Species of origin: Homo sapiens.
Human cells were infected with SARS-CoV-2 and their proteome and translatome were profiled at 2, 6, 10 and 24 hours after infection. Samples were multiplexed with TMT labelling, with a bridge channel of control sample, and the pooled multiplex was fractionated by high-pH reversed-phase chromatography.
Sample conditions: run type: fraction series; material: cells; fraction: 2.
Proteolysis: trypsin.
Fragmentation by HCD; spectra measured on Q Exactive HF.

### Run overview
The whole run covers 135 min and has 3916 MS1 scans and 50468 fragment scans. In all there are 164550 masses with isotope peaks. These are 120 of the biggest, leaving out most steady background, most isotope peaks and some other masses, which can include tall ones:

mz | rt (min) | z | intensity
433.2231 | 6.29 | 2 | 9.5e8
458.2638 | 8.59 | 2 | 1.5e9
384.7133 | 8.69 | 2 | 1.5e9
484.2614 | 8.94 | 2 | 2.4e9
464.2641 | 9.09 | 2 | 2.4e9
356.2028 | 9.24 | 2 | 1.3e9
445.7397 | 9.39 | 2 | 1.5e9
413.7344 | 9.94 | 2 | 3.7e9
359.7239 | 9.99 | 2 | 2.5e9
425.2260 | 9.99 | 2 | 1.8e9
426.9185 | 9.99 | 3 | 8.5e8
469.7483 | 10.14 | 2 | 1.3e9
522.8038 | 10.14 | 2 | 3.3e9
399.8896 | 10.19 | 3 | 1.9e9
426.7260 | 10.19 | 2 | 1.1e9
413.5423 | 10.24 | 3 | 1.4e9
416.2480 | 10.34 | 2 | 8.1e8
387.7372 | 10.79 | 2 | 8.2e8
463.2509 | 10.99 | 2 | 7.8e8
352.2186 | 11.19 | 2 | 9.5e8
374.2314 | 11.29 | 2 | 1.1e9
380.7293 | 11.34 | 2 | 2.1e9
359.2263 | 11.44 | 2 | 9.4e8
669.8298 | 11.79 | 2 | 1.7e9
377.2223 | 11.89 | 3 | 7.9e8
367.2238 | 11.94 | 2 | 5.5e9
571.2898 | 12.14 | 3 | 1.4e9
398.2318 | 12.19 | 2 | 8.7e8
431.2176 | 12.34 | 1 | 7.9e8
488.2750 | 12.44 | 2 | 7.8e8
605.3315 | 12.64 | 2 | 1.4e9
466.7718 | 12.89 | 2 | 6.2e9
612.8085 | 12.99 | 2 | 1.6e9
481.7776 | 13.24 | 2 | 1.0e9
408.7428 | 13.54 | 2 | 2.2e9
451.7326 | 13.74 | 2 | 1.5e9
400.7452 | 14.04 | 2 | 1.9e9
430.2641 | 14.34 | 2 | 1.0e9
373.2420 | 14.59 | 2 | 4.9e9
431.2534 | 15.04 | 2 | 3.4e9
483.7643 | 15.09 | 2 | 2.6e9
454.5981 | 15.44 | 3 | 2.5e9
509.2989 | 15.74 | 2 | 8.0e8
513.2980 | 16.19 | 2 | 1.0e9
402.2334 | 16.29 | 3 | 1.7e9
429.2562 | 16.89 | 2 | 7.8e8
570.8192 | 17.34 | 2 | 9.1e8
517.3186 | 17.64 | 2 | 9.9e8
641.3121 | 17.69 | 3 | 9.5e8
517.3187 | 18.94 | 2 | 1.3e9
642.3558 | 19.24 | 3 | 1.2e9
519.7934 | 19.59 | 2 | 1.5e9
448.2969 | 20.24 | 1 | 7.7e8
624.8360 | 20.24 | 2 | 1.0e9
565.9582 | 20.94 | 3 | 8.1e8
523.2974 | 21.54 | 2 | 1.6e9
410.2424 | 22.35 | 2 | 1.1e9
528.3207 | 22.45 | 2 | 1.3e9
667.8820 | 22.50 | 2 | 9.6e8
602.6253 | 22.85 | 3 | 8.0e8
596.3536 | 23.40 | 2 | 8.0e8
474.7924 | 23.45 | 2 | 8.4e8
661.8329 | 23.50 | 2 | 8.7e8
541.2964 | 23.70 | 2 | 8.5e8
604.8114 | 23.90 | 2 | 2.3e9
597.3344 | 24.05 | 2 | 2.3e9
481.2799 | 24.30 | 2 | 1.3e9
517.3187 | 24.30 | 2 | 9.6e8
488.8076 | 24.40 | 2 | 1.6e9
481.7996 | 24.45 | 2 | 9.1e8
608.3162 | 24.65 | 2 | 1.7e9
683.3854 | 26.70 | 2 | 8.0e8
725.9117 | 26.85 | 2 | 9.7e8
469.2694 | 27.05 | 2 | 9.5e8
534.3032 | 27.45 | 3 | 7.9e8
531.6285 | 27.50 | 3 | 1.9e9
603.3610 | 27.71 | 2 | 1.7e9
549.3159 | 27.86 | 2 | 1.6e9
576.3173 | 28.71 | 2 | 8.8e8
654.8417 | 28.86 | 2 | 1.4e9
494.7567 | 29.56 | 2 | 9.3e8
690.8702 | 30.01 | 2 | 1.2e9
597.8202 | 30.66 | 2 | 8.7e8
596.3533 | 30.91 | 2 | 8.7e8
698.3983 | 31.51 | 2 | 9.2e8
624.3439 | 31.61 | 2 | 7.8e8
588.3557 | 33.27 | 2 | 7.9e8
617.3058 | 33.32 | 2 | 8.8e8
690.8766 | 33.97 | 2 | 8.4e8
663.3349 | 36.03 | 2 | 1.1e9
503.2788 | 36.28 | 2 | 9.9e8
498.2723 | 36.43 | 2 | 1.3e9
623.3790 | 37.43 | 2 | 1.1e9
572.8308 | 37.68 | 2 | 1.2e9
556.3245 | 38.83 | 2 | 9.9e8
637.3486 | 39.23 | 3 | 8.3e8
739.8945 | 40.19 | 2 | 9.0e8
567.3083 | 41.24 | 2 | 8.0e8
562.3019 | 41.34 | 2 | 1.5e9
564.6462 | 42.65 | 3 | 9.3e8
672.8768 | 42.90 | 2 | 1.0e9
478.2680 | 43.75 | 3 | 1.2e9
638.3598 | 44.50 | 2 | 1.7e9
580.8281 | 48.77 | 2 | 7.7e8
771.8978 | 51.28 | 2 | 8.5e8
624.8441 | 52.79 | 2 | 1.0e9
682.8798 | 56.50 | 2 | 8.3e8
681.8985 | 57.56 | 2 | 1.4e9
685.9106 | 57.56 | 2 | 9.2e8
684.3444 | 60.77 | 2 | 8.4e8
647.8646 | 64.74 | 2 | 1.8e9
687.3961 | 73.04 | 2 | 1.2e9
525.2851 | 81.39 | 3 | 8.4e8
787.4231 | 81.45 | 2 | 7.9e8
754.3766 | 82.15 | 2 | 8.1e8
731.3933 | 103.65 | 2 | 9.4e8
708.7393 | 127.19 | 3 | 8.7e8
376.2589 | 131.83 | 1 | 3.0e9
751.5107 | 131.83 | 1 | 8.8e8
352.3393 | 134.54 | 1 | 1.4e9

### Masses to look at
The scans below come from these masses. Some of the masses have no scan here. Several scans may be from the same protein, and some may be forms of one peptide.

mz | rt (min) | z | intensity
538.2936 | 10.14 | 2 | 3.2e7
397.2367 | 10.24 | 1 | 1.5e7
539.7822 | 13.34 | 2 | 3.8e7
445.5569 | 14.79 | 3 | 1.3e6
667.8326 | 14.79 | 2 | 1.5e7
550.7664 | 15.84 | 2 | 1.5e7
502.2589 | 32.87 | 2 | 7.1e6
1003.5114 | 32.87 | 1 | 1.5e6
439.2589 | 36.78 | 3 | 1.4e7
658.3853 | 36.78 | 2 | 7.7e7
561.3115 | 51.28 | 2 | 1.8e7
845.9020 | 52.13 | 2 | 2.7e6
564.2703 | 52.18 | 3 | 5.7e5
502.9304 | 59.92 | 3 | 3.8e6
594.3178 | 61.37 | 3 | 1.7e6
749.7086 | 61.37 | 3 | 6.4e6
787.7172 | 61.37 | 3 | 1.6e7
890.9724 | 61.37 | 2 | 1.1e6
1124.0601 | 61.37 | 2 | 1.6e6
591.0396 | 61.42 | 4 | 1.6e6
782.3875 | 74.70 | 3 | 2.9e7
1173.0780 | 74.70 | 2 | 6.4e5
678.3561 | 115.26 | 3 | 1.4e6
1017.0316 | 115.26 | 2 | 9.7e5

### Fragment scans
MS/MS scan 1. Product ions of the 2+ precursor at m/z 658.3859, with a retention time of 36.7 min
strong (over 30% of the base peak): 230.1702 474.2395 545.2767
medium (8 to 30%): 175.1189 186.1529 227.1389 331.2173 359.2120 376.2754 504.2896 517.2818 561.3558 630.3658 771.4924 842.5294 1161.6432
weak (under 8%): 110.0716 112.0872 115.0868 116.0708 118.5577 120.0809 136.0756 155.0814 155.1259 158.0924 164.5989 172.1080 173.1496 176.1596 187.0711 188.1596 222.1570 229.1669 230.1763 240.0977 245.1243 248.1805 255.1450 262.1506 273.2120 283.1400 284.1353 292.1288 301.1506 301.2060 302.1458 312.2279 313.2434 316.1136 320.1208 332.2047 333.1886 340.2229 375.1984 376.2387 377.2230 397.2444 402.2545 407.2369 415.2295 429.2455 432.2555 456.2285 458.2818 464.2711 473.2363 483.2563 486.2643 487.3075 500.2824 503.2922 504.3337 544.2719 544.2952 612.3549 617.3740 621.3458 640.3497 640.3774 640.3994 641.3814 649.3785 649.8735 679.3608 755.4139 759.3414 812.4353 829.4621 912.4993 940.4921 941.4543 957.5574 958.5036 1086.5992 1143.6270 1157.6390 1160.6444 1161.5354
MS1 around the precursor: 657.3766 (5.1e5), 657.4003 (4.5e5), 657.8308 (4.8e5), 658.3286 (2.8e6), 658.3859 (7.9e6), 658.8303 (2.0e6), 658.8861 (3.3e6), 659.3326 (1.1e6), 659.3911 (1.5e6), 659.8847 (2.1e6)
Candidates, best first: {"[TMT6plex]-EDALPGQK[TMT6plex]": 0.99}
Source protein: Basigin (BSG, P35613)
Ion assignments: 376.2754 (y1); 504.3337 (y2); 561.3558 (y3); 771.4924 (y5); 842.5294 (y6); 957.5574 (y7); 359.2120 (b1); 474.2395 (b2); 545.2767 (b3); 755.4139 (b5); 812.4353 (b6); 940.4921 (b7); 487.3075 (y2-NH3); 640.3994 (y4-H2O); 641.3814 (y4-NH3); 456.2285 (b2-H2O); 640.3497 (b4-H2O); 331.2173 (a1); 517.2818 (a3); 912.4993 (a7); 649.3785 (prec-H2O 2+); 649.8735 (prec-NH3 2+); 155.0814 (internal-PG); 187.0711 (internal-DA); 283.1400 (internal-PGQ); 230.1702 (whole tag)

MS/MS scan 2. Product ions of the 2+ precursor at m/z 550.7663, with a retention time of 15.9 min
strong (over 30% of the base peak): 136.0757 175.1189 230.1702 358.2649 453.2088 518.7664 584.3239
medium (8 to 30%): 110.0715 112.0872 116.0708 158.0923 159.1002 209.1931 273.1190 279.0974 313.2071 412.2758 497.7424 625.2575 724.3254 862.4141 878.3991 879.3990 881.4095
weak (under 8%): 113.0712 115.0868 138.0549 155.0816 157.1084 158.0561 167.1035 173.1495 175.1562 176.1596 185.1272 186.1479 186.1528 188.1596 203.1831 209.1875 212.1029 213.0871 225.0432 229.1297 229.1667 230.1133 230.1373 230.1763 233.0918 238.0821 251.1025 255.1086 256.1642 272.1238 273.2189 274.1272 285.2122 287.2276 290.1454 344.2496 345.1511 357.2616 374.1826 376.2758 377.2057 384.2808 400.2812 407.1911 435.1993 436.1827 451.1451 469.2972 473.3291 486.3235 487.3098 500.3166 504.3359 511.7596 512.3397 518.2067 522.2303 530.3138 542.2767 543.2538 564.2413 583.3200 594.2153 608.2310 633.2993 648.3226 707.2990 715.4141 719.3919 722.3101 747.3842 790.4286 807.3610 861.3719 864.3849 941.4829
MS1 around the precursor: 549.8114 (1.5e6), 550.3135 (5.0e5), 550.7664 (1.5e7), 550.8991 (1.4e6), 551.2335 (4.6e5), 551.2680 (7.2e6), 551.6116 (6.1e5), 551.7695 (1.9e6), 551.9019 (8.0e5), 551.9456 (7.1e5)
Candidates, best first: {"[TMT6plex]-M[Oxidation]VGDYDR": 0.99}
Source protein: Occludin (OCLN, Q16625)
Ion assignments: 175.1189 (y1); 290.1454 (y2); 453.2088 (y3); 625.2575 (y5); 724.3254 (y6); 377.2057 (b1); 648.3226 (b4); 157.1084 (y1-H2O); 158.0923 (y1-NH3); 273.1190 (y2-NH3); 435.1993 (y3-H2O); 436.1827 (y3-NH3); 608.2310 (y5-NH3); 707.2990 (y6-NH3); 412.2758 (b2-CH4SO); 469.2972 (b3-CH4SO); 584.3239 (b4-CH4SO); 747.3842 (b5-CH4SO); 862.4141 (b6-CH4SO); 518.7664 (prec-CH4SO 2+); 272.1238 (internal-VGD); 451.1451 (internal-GDYD); 112.0872 (immonium R-NH3); 136.0757 (immonium Y); 230.1702 (whole tag)

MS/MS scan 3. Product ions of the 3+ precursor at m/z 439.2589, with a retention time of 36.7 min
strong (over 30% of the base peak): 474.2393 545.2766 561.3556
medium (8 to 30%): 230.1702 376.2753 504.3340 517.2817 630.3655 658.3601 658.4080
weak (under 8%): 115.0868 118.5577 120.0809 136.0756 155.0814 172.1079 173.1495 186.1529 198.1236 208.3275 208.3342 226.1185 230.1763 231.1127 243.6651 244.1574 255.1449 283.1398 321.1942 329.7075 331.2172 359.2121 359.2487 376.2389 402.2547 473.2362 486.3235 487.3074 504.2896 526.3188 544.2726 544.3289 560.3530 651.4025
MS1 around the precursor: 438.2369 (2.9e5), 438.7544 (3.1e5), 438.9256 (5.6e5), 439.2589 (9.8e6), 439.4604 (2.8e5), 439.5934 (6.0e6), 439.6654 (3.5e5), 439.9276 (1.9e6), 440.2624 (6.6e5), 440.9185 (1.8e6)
Same neutral mass as scan 1, at another charge and at about the same time. Shared peaks include that scan's b1, b2, b3, y1, y2 and y3.
Candidates, best first: {"[TMT6plex]-EDALPGQK[TMT6plex]": 0.99}
Source protein: Basigin (BSG, P35613)
Ion assignments: 376.2753 (y1); 504.3340 (y2); 561.3556 (y3); 658.4080 (y4); 329.7075 (y4 2+); 359.2121 (b1); 474.2393 (b2); 545.2766 (b3); 658.3601 (b4); 359.2487 (y1-NH3); 486.3235 (y2-H2O); 487.3074 (y2-NH3); 244.1574 (y2-NH3 2+); 544.3289 (y3-NH3); 321.1942 (y4-NH3 2+); 331.2172 (a1); 517.2817 (a3); 630.3655 (a4); 155.0814 (internal-PG); 283.1398 (internal-PGQ); 230.1702 (whole tag)

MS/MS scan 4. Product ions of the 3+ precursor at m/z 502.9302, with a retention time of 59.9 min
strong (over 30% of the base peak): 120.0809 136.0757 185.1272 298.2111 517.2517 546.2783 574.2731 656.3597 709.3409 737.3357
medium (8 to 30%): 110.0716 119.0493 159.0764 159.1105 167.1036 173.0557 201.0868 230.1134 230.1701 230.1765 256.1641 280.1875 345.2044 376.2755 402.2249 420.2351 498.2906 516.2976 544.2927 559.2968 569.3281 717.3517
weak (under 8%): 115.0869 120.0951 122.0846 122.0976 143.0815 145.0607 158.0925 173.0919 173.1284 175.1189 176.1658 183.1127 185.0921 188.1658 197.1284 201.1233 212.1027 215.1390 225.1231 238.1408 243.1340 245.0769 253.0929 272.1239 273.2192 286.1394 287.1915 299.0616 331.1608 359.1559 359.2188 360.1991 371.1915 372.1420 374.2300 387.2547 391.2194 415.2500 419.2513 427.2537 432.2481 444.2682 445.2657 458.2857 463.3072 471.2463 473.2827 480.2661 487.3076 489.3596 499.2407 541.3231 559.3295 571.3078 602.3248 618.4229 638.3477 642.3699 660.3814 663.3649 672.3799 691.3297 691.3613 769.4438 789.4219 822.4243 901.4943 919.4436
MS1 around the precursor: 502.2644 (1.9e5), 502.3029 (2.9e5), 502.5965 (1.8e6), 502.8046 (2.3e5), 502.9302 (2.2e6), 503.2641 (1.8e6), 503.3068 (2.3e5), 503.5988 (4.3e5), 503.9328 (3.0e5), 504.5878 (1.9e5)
Candidates, best first: {"[TMT6plex]-GQEFVDEIQGR": 0.90}
Source protein: Baculoviral IAP repeat-containing protein 2 (BIRC2, Q13490)
Ion assignments: 175.1189 (y1); 360.1991 (y3); 473.2827 (y4); 602.3248 (y5); 717.3517 (y6); 287.1915 (b1); 415.2500 (b2); 544.2927 (b3); 691.3613 (b4); 158.0925 (y1-NH3); 387.2547 (a2); 516.2976 (a3); 663.3649 (a4); 120.0809 (immonium F); 230.1701 (whole tag)

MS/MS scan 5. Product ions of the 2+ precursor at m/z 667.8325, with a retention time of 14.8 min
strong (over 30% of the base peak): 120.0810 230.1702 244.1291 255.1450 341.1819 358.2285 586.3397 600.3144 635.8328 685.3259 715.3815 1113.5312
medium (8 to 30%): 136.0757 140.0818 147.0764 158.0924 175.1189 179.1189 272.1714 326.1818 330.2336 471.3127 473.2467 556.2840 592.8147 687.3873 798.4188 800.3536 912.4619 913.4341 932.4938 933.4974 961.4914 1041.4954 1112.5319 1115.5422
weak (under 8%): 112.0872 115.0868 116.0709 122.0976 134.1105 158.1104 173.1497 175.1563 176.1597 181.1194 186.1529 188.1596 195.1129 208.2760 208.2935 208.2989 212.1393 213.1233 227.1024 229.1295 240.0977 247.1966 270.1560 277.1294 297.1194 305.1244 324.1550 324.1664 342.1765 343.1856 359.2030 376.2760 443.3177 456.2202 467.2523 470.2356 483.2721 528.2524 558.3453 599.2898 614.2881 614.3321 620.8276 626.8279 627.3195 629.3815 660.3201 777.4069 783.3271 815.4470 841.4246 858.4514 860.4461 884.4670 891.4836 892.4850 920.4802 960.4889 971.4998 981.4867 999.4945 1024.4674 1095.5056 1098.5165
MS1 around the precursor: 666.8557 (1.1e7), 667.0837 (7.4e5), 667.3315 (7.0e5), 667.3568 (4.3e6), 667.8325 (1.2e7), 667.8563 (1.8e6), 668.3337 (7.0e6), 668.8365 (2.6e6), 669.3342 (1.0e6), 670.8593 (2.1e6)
Candidates, best first: {"[TMT6plex]-QLDEM[Oxidation]NSPR": 0.99}
Source protein: Sulfotransferase 1E1 (SULT1E1, P49888)
Ion assignments: 175.1189 (y1); 272.1714 (y2); 359.2030 (y3); 473.2467 (y4); 358.2285 (b1); 471.3127 (b2); 586.3397 (b3); 715.3815 (b4); 158.0924 (y1-NH3); 255.1450 (y2-NH3); 342.1765 (y3-NH3); 456.2202 (y4-NH3); 556.2840 (y5-CH4SO); 685.3259 (y6-CH4SO); 800.3536 (y7-CH4SO); 913.4341 (y8-CH4SO); 798.4188 (b5-CH4SO); 912.4619 (b6-CH4SO); 999.4945 (b7-CH4SO); 330.2336 (a1); 443.3177 (a2); 558.3453 (a3); 687.3873 (a4); 635.8328 (prec-CH4SO 2+); 112.0872 (immonium R-NH3); 230.1702 (whole tag)

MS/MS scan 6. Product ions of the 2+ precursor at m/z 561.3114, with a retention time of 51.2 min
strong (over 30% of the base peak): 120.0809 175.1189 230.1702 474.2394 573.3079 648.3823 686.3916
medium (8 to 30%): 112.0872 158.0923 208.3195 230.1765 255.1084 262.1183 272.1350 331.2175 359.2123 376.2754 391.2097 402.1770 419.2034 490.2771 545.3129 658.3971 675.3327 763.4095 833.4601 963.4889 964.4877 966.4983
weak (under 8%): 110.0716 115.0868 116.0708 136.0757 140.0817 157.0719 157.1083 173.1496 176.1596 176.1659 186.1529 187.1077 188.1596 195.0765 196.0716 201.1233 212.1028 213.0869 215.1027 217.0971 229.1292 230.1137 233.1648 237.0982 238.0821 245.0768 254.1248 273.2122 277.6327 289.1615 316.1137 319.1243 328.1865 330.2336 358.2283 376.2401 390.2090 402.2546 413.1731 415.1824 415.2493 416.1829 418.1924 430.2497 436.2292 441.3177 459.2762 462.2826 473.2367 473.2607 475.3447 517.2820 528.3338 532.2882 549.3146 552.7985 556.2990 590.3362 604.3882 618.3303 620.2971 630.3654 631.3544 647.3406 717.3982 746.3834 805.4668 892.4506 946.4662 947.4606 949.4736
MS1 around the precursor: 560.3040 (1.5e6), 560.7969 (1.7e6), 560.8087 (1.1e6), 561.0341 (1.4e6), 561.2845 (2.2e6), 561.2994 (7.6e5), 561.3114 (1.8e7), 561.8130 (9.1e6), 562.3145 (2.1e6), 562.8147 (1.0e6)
Candidates, best first: {"[TMT6plex]-EDVIFNR": 0.99}
Source protein: Sulfotransferase 1E1 (SULT1E1, P49888)
Ion assignments: 175.1189 (y1); 289.1615 (y2); 436.2292 (y3); 549.3146 (y4); 648.3823 (y5); 763.4095 (y6); 359.2123 (b1); 474.2394 (b2); 573.3079 (b3); 686.3916 (b4); 833.4601 (b5); 157.1083 (y1-H2O); 158.0923 (y1-NH3); 272.1350 (y2-NH3); 419.2034 (y3-NH3); 532.2882 (y4-NH3); 631.3544 (y5-NH3); 746.3834 (y6-NH3); 331.2175 (a1); 545.3129 (a3); 658.3971 (a4); 805.4668 (a5); 552.7985 (prec-NH3 2+); 187.1077 (internal-DV-CO); 215.1027 (internal-DV); 262.1183 (internal-FN); 328.1865 (internal-DVI); 112.0872 (immonium R-NH3); 120.0809 (immonium F); 230.1702 (whole tag)

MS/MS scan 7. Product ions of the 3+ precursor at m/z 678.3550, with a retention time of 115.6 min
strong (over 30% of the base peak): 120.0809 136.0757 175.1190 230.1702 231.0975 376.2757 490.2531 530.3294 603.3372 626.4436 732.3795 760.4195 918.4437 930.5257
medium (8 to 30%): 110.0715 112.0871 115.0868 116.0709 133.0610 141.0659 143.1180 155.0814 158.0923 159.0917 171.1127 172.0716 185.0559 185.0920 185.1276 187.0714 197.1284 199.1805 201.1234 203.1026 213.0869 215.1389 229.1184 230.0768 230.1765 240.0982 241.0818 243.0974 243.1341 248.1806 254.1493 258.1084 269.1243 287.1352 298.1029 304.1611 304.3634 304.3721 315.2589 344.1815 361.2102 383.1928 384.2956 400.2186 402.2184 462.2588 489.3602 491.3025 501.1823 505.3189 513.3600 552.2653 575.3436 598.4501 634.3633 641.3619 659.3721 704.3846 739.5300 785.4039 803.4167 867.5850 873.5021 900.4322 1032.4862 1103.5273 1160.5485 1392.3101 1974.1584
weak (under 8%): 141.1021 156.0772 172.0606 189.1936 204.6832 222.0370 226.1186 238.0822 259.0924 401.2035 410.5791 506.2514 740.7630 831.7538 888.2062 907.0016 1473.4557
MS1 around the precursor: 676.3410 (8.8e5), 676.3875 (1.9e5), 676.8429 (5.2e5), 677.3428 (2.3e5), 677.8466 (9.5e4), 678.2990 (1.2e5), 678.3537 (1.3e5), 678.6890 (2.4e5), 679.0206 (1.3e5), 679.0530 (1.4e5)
Candidates, best first: {"[TMT6plex]-MELEADNAGITEILER": 0.99}
Source protein: Inhibitor of growth protein 3 (ING3, Q9NXR8)
Ion assignments: 175.1190 (y1); 304.1611 (y2); 530.3294 (y4); 659.3721 (y5); 760.4195 (y6); 873.5021 (y7); 930.5257 (y8); 361.2102 (b1); 490.2531 (b2); 603.3372 (b3); 732.3795 (b4); 803.4167 (b5); 918.4437 (b6); 1032.4862 (b7); 1103.5273 (b8); 1160.5485 (b9); 158.0923 (y1-NH3); 287.1352 (y2-NH3); 400.2186 (y3-NH3); 641.3619 (y5-H2O); 785.4039 (b5-H2O); 900.4322 (b6-H2O); 462.2588 (a2); 575.3436 (a3); 704.3846 (a4); 143.1180 (internal-GI-CO); 171.1127 (internal-GI); 187.0714 (internal-AD); 197.1284 (internal-IT-H2O); 203.1026 (internal-TE-CO); 213.0869 (internal-TE-H2O); 215.1389 (internal-IT); 230.0768 (internal-DN); 231.0975 (internal-TE); 243.1341 (internal-EL); 344.1815 (internal-ITE); 401.2035 (internal-GITE); 112.0871 (immonium R-NH3); 230.1702 (whole tag)

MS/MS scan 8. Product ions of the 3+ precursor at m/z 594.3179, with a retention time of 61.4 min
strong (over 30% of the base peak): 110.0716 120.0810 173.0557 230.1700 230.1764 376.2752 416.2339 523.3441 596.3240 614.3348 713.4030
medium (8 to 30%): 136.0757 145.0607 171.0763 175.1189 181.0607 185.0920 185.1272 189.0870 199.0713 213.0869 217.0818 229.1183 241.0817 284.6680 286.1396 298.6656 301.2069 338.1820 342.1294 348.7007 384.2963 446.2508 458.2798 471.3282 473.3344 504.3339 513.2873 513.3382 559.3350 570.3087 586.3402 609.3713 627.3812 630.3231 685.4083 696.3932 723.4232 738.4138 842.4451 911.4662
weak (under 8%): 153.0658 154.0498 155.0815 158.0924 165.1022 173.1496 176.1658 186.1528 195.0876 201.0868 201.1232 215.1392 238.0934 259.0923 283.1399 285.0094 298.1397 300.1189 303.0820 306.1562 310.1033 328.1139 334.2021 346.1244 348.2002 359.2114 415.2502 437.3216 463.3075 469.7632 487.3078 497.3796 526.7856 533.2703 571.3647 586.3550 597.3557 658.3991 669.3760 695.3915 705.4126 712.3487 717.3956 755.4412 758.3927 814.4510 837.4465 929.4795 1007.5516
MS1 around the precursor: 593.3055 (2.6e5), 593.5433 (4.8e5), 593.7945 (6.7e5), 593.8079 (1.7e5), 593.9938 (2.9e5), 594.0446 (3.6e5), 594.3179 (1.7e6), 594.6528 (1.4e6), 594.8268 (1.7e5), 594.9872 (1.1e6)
Candidates, best first: {"[TMT6plex]-ADPTVESEEAFK[TMT6plex]": 0.99}
Source protein: Mortality factor 4-like protein 2 (MORF4L2, Q15014)
Ion assignments: 376.2752 (y1); 523.3441 (y2); 723.4232 (y4); 301.2069 (b1); 416.2339 (b2); 513.2873 (b3); 614.3348 (b4); 713.4030 (b5); 842.4451 (b6); 929.4795 (b7); 705.4126 (y4-H2O); 596.3240 (b4-H2O); 695.3915 (b5-H2O); 911.4662 (b7-H2O); 586.3402 (a4); 685.4083 (a5); 814.4510 (a6); 328.1139 (internal-ESE-H2O); 346.1244 (internal-ESE); 120.0810 (immonium F); 230.1700 (whole tag)

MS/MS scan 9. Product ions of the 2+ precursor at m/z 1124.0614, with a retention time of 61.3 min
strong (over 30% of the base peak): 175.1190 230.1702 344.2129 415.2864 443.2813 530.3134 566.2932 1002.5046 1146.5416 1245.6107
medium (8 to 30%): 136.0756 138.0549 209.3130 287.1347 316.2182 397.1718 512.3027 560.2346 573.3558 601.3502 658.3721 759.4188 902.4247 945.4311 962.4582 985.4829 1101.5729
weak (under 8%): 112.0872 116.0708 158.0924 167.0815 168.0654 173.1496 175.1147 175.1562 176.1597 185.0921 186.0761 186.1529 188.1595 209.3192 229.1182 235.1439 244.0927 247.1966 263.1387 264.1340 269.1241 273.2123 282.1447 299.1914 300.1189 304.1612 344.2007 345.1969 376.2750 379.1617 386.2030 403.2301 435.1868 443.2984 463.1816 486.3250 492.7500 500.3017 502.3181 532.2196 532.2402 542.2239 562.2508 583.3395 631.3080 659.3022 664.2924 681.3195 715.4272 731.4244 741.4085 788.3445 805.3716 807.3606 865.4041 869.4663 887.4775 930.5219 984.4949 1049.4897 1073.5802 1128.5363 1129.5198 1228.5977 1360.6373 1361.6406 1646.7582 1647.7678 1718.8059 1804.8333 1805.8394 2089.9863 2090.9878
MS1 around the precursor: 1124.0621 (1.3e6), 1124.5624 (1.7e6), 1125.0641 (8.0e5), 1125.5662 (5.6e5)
Candidates, best first: {"[TMT6plex]-NVSAGTQDVPSPPSDYVER": 0.99}
Source protein: Occludin (OCLN, Q16625)
Ion assignments: 175.1190 (y1); 304.1612 (y2); 403.2301 (y3); 566.2932 (y4); 681.3195 (y5); 865.4041 (y7); 962.4582 (y8); 1049.4897 (y9); 1146.5416 (y10); 1245.6107 (y11); 1360.6373 (y12); 1646.7582 (y15); 1804.8333 (y17); 344.2129 (b1); 443.2813 (b2); 530.3134 (b3); 601.3502 (b4); 658.3721 (b5); 759.4188 (b6); 887.4775 (b7); 1002.5046 (b8); 1101.5729 (b9); 158.0924 (y1-NH3); 287.1347 (y2-NH3); 386.2030 (y3-NH3); 664.2924 (y5-NH3); 945.4311 (y8-NH3); 1128.5363 (y10-H2O); 1129.5198 (y10-NH3); 512.3027 (b3-H2O); 583.3395 (b4-H2O); 741.4085 (b6-H2O); 869.4663 (b7-H2O); 984.4949 (b8-H2O); 985.4829 (b8-NH3); 316.2182 (a1); 415.2864 (a2); 502.3181 (a3); 573.3558 (a4); 731.4244 (a6); 1073.5802 (a9); 167.0815 (internal-PS-H2O); 185.0921 (internal-PS); 229.1182 (internal-VE); 235.1439 (internal-YV-CO); 244.0927 (internal-QD); 263.1387 (internal-YV); 264.1340 (internal-PSP-H2O); 282.1447 (internal-PSP); 300.1189 (internal-PSD); 397.1718 (internal-PPSD); 463.1816 (internal-PSDY); 560.2346 (internal-PPSDY); 562.2508 (internal-PSDYV); 659.3022 (internal-PPSDYV); 112.0872 (immonium R-NH3); 136.0756 (immonium Y); 230.1702 (whole tag); 1361.6406 (y12 13C); 1647.7678 (y15 13C); 1805.8394 (y17 13C)

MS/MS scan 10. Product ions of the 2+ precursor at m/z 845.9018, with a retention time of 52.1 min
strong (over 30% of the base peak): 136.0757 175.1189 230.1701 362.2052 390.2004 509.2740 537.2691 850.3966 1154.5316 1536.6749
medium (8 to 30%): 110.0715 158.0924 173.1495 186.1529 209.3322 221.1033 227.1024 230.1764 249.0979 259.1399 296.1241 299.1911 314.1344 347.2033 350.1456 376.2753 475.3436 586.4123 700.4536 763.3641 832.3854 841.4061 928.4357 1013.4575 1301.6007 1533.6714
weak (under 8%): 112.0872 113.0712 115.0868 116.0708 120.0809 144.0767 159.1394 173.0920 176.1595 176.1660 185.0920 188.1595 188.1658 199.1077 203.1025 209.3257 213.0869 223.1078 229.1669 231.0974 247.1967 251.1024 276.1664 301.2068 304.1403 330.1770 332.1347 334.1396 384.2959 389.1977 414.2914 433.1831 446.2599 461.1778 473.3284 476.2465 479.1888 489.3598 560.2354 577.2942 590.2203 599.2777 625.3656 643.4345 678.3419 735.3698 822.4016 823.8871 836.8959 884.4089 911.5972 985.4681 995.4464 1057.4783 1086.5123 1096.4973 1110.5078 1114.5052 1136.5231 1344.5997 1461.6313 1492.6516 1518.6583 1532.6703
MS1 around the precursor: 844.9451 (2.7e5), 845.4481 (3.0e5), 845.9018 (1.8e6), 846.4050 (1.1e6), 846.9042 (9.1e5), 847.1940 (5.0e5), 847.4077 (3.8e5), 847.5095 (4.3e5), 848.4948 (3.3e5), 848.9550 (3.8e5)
Candidates, best first: {"[TMT6plex]-C[Carbamidomethyl]FPESYTTEATR": 0.99}
Source protein: Bleomycin hydrolase (BLMH, Q13867)
Ion assignments: 175.1189 (y1); 276.1664 (y2); 347.2033 (y3); 476.2465 (y4); 577.2942 (y5); 678.3419 (y6); 841.4061 (y7); 928.4357 (y8); 1057.4783 (y9); 1154.5316 (y10); 1301.6007 (y11); 390.2004 (b1); 537.2691 (b2); 763.3641 (b4); 850.3966 (b5); 1013.4575 (b6); 1114.5052 (b7); 1344.5997 (b9); 158.0924 (y1-NH3); 259.1399 (y2-NH3); 330.1770 (y3-NH3); 1136.5231 (y10-H2O); 832.3854 (b5-H2O); 995.4464 (b6-H2O); 1096.4973 (b7-H2O); 362.2052 (a1); 509.2740 (a2); 735.3698 (a4); 822.4016 (a5); 985.4681 (a6); 1086.5123 (a7); 836.8959 (prec-H2O 2+); 173.0920 (internal-AT); 185.0920 (internal-TT-H2O); 199.1077 (internal-PE-CO); 203.1025 (internal-TT); 213.0869 (internal-TE-H2O); 223.1078 (internal-SY-CO); 227.1024 (internal-PE); 231.0974 (internal-TE); 251.1024 (internal-SY); 296.1241 (internal-PES-H2O); 314.1344 (internal-PES); 112.0872 (immonium R-NH3); 120.0809 (immonium F); 136.0757 (immonium Y); 230.1701 (whole tag)

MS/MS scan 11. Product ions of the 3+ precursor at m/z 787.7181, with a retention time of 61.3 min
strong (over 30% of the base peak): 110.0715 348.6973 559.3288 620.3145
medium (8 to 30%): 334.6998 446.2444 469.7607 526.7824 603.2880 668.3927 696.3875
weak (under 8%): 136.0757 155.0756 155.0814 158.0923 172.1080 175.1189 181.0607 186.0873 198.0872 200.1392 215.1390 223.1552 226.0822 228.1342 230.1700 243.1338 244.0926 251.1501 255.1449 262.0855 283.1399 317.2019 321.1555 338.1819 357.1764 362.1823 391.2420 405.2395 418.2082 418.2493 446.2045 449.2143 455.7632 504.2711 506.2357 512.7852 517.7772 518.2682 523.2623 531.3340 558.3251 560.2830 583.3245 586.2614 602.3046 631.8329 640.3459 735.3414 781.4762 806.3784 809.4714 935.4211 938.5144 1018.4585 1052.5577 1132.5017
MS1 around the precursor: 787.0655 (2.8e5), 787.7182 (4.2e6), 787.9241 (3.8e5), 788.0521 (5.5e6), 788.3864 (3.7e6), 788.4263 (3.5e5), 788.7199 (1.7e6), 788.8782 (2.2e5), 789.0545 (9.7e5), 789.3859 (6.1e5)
Candidates, best first: {"[TMT6plex]-SELHIENLNM[Oxidation]EADPGQYR": 0.99}
Source protein: Basigin (BSG, P35613)
Ion assignments: 175.1189 (y1); 338.1819 (y2); 523.2623 (y4); 620.3145 (y5); 735.3414 (y6); 806.3784 (y7); 935.4211 (y8); 317.2019 (b1); 446.2444 (b2); 559.3288 (b3); 696.3875 (b4); 348.6973 (b4 2+); 809.4714 (b5); 405.2395 (b5 2+); 938.5144 (b6); 469.7607 (b6 2+); 1052.5577 (b7); 526.7824 (b7 2+); 583.3245 (b8 2+); 640.3459 (b9 2+); 158.0923 (y1-NH3); 321.1555 (y2-NH3); 449.2143 (y3-NH3); 506.2357 (y4-NH3); 603.2880 (y5-NH3); 1018.4585 (y9-CH4SO); 1132.5017 (y10-CH4SO); 517.7772 (b7-H2O 2+); 518.2682 (b7-NH3 2+); 631.8329 (b9-NH3 2+); 418.2493 (a2); 531.3340 (a3); 668.3927 (a4); 781.4762 (a5); 155.0814 (internal-PG); 186.0873 (internal-GQ); 200.1392 (internal-NL-CO); 215.1390 (internal-EL-CO); 223.1552 (internal-LH-CO); 226.0822 (internal-EN-H2O); 228.1342 (internal-NL); 243.1338 (internal-EL); 244.0926 (internal-EN); 251.1501 (internal-LH); 262.0855 (internal-NM[Oxidation]); 283.1399 (internal-PGQ); 357.1764 (internal-IEN); 446.2045 (internal-PGQY); 110.0715 (immonium H); 136.0757 (immonium Y); 230.1700 (whole tag)

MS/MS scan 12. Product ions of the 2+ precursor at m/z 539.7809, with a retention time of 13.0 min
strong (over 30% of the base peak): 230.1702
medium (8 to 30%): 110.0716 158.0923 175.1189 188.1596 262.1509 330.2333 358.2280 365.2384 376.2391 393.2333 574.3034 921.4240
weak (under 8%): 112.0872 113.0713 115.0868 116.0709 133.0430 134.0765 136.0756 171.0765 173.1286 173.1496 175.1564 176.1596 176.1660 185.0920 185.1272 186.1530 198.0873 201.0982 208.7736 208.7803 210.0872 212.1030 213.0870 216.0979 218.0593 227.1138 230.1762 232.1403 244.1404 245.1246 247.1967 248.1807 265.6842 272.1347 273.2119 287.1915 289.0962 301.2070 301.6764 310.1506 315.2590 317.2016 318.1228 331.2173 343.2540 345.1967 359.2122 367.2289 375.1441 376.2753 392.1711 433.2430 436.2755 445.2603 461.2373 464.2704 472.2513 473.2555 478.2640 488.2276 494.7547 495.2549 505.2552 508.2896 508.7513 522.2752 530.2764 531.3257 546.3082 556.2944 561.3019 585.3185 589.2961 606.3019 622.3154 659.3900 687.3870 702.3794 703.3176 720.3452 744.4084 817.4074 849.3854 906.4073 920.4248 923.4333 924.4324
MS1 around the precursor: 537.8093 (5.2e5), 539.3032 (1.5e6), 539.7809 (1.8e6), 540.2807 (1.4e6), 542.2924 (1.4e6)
Candidates, best first: {"[TMT6plex]-ENTLGC[Carbamidomethyl]R": 0.99}
Source protein: Inhibitor of growth protein 3 (ING3, Q9NXR8)
Ion assignments: 175.1189 (y1); 392.1711 (y3); 505.2552 (y4); 606.3019 (y5); 720.3452 (y6); 359.2122 (b1); 473.2555 (b2); 574.3034 (b3); 687.3870 (b4); 744.4084 (b5); 158.0923 (y1-NH3); 318.1228 (y2-NH3); 375.1441 (y3-NH3); 488.2276 (y4-NH3); 703.3176 (y6-NH3); 556.2944 (b3-H2O); 331.2173 (a1); 445.2603 (a2); 546.3082 (a3); 659.3900 (a4); 112.0872 (immonium R-NH3); 133.0430 (immonium C(cam)); 230.1702 (whole tag)

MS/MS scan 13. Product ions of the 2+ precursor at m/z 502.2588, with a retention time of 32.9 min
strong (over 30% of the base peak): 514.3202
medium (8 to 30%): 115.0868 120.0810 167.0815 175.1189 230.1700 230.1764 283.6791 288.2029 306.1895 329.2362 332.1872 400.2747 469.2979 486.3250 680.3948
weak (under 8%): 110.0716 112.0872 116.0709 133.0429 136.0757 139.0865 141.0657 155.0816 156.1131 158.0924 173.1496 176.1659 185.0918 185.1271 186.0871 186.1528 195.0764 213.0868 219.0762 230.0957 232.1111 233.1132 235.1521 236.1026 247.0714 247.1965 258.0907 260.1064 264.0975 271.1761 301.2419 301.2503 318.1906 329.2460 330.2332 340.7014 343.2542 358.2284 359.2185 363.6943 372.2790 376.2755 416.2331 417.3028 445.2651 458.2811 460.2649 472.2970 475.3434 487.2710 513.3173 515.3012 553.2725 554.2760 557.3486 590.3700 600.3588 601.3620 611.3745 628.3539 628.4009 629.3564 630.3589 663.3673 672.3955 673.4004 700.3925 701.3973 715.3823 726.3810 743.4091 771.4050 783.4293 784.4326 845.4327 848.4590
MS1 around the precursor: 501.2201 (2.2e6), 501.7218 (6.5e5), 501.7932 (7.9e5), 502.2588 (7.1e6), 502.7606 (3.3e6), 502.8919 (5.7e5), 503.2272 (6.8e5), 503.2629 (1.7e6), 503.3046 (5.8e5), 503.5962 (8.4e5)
Candidates, best first: {"[TMT6plex]-VANPC[Carbamidomethyl]VD": 0.85}
Source protein: Antithrombin-III (SERPINC1, P41361, Bos taurus), a common contaminant
Ion assignments: 233.1132 (y2); 329.2362 (b1); 400.2747 (b2); 514.3202 (b3); 611.3745 (b4); 771.4050 (b5); 301.2419 (a1); 372.2790 (a2); 486.3250 (a3); 743.4091 (a5); 133.0429 (immonium C(cam)); 230.1700 (whole tag)

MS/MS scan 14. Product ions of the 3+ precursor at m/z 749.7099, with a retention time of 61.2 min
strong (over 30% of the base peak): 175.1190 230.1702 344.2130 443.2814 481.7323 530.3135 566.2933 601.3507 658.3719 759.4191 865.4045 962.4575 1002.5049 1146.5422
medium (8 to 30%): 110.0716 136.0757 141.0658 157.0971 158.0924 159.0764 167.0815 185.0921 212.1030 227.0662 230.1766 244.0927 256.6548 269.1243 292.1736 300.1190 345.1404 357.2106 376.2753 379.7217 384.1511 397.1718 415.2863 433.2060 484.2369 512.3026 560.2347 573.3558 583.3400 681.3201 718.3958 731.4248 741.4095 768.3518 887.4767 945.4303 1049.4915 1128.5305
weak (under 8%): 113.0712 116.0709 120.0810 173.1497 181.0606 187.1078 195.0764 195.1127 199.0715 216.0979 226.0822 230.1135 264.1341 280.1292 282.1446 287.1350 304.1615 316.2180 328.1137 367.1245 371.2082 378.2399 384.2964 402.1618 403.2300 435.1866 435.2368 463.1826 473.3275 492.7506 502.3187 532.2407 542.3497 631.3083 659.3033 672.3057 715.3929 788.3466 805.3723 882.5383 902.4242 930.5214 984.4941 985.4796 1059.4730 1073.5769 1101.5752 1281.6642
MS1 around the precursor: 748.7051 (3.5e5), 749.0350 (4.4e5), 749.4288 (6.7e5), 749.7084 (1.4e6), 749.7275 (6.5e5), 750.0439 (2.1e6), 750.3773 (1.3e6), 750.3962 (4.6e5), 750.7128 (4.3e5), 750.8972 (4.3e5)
Same neutral mass as scan 9, at another charge and at about the same time. Shared peaks include that scan's y2, y3, y4, y5, y7, y8, y9 and y10.
Candidates, best first: {"[TMT6plex]-NVSAGTQDVPSPPSDYVER": 0.99}
Source protein: Occludin (OCLN, Q16625)
Ion assignments: 175.1190 (y1); 304.1615 (y2); 403.2300 (y3); 566.2933 (y4); 681.3201 (y5); 768.3518 (y6); 865.4045 (y7); 433.2060 (y7 2+); 962.4575 (y8); 481.7323 (y8 2+); 1049.4915 (y9); 1146.5422 (y10); 344.2130 (b1); 443.2814 (b2); 530.3135 (b3); 601.3507 (b4); 658.3719 (b5); 759.4191 (b6); 887.4767 (b7); 1002.5049 (b8); 1101.5752 (b9); 158.0924 (y1-NH3); 287.1350 (y2-NH3); 945.4303 (y8-NH3); 1128.5305 (y10-H2O); 672.3057 (y12-NH3 2+); 512.3026 (b3-H2O); 583.3400 (b4-H2O); 741.4095 (b6-H2O); 984.4941 (b8-H2O); 985.4796 (b8-NH3); 316.2180 (a1); 415.2863 (a2); 502.3187 (a3); 573.3558 (a4); 731.4248 (a6); 1073.5769 (a9); 141.0658 (internal-SA-H2O); 157.0971 (internal-PS-CO); 159.0764 (internal-SA); 167.0815 (internal-PS-H2O); 185.0921 (internal-PS); 187.1078 (internal-VS); 195.1127 (internal-PP); 212.1030 (internal-TQ-H2O); 216.0979 (internal-SAG); 230.1135 (internal-TQ); 244.0927 (internal-QD); 264.1341 (internal-PSP-H2O); 282.1446 (internal-PSP); 300.1190 (internal-PSD); 345.1404 (internal-TQD); 397.1718 (internal-PPSD); 402.1618 (internal-GTQD); 463.1826 (internal-PSDY); 560.2347 (internal-PPSDY); 659.3033 (internal-PPSDYV); 136.0757 (immonium Y); 230.1702 (whole tag)

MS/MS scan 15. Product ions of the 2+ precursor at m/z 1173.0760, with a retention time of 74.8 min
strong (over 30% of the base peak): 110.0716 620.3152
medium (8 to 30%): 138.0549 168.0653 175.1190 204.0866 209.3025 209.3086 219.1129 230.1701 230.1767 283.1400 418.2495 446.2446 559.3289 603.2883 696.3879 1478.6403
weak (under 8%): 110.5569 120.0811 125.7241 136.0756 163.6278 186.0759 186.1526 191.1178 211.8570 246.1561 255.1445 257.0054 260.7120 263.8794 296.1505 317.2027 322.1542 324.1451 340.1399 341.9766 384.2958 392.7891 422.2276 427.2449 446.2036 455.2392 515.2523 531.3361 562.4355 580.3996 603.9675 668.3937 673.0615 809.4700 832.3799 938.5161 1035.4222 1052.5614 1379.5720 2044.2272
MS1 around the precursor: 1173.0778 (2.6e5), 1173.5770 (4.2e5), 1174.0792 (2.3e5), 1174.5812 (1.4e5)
Relative to scan 11, the neutral mass is about 16.00 Da lighter. Recurring here: scan 11's b2, b3, b4, b5, b6, b7, y1 and y5.
Candidates, best first: {"[TMT6plex]-SELHIENLNMEADPGQYR": 0.99}
Source protein: Basigin (BSG, P35613)
Ion assignments: 175.1190 (y1); 620.3152 (y5); 317.2027 (b1); 446.2446 (b2); 559.3289 (b3); 696.3879 (b4); 809.4700 (b5); 938.5161 (b6); 1052.5614 (b7); 603.2883 (y5-NH3); 418.2495 (a2); 531.3361 (a3); 668.3937 (a4); 283.1400 (internal-PGQ); 446.2036 (internal-PGQY); 110.0716 (immonium H); 136.0756 (immonium Y); 230.1701 (whole tag)

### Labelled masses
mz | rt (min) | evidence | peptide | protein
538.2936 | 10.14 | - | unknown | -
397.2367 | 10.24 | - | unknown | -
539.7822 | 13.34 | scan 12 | [TMT6plex]-ENTLGC[Carbamidomethyl]R | ING3
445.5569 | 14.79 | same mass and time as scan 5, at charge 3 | [TMT6plex]-QLDEM[Oxidation]NSPR | SULT1E1
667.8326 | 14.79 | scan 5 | [TMT6plex]-QLDEM[Oxidation]NSPR | SULT1E1
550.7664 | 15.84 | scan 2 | [TMT6plex]-M[Oxidation]VGDYDR | OCLN
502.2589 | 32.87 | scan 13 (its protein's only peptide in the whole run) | [TMT6plex]-VANPC[Carbamidomethyl]VD | SERPINC1 of Bos taurus, a contaminant (rests on one peptide)
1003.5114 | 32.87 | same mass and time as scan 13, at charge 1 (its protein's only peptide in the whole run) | [TMT6plex]-VANPC[Carbamidomethyl]VD | SERPINC1 of Bos taurus, a contaminant (rests on one peptide)
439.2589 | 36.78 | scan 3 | [TMT6plex]-EDALPGQK[TMT6plex] | BSG
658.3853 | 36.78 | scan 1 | [TMT6plex]-EDALPGQK[TMT6plex] | BSG
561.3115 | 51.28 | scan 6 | [TMT6plex]-EDVIFNR | SULT1E1
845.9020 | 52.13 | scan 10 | [TMT6plex]-C[Carbamidomethyl]FPESYTTEATR | BLMH
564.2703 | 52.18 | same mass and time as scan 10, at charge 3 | [TMT6plex]-C[Carbamidomethyl]FPESYTTEATR | BLMH
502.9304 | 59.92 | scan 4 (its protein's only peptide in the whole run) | [TMT6plex]-GQEFVDEIQGR | BIRC2 (rests on one peptide)
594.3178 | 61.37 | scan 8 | [TMT6plex]-ADPTVESEEAFK[TMT6plex] | MORF4L2
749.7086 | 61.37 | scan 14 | [TMT6plex]-NVSAGTQDVPSPPSDYVER | OCLN
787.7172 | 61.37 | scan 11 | [TMT6plex]-SELHIENLNM[Oxidation]EADPGQYR | BSG
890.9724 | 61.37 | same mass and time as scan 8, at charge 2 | [TMT6plex]-ADPTVESEEAFK[TMT6plex] | MORF4L2
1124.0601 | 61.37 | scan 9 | [TMT6plex]-NVSAGTQDVPSPPSDYVER | OCLN
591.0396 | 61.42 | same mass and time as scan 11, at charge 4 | [TMT6plex]-SELHIENLNM[Oxidation]EADPGQYR | BSG
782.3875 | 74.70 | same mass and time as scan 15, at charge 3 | [TMT6plex]-SELHIENLNMEADPGQYR | BSG
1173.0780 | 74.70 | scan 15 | [TMT6plex]-SELHIENLNMEADPGQYR | BSG
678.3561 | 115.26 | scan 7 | [TMT6plex]-MELEADNAGITEILER | ING3
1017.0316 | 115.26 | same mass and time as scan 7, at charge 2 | [TMT6plex]-MELEADNAGITEILER | ING3

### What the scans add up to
- Scans 1, 3, 11 and 15: 2 peptides of Basigin (BSG, P35613). These scans cover residues 180-187 and 283-300 of its 385 residues.
- Scans 2, 9 and 14: 2 peptides of Occludin (OCLN, Q16625). These scans cover residues 300-318 and 513-519 of its 522 residues.
- Scans 5 and 6: 2 peptides of Sulfotransferase 1E1 (SULT1E1, P49888). These scans cover residues 71-77 and 94-102 of its 294 residues.
- Scans 7 and 12: 2 peptides of Inhibitor of growth protein 3 (ING3, Q9NXR8). These scans cover residues 106-121 and 182-188 of its 418 residues.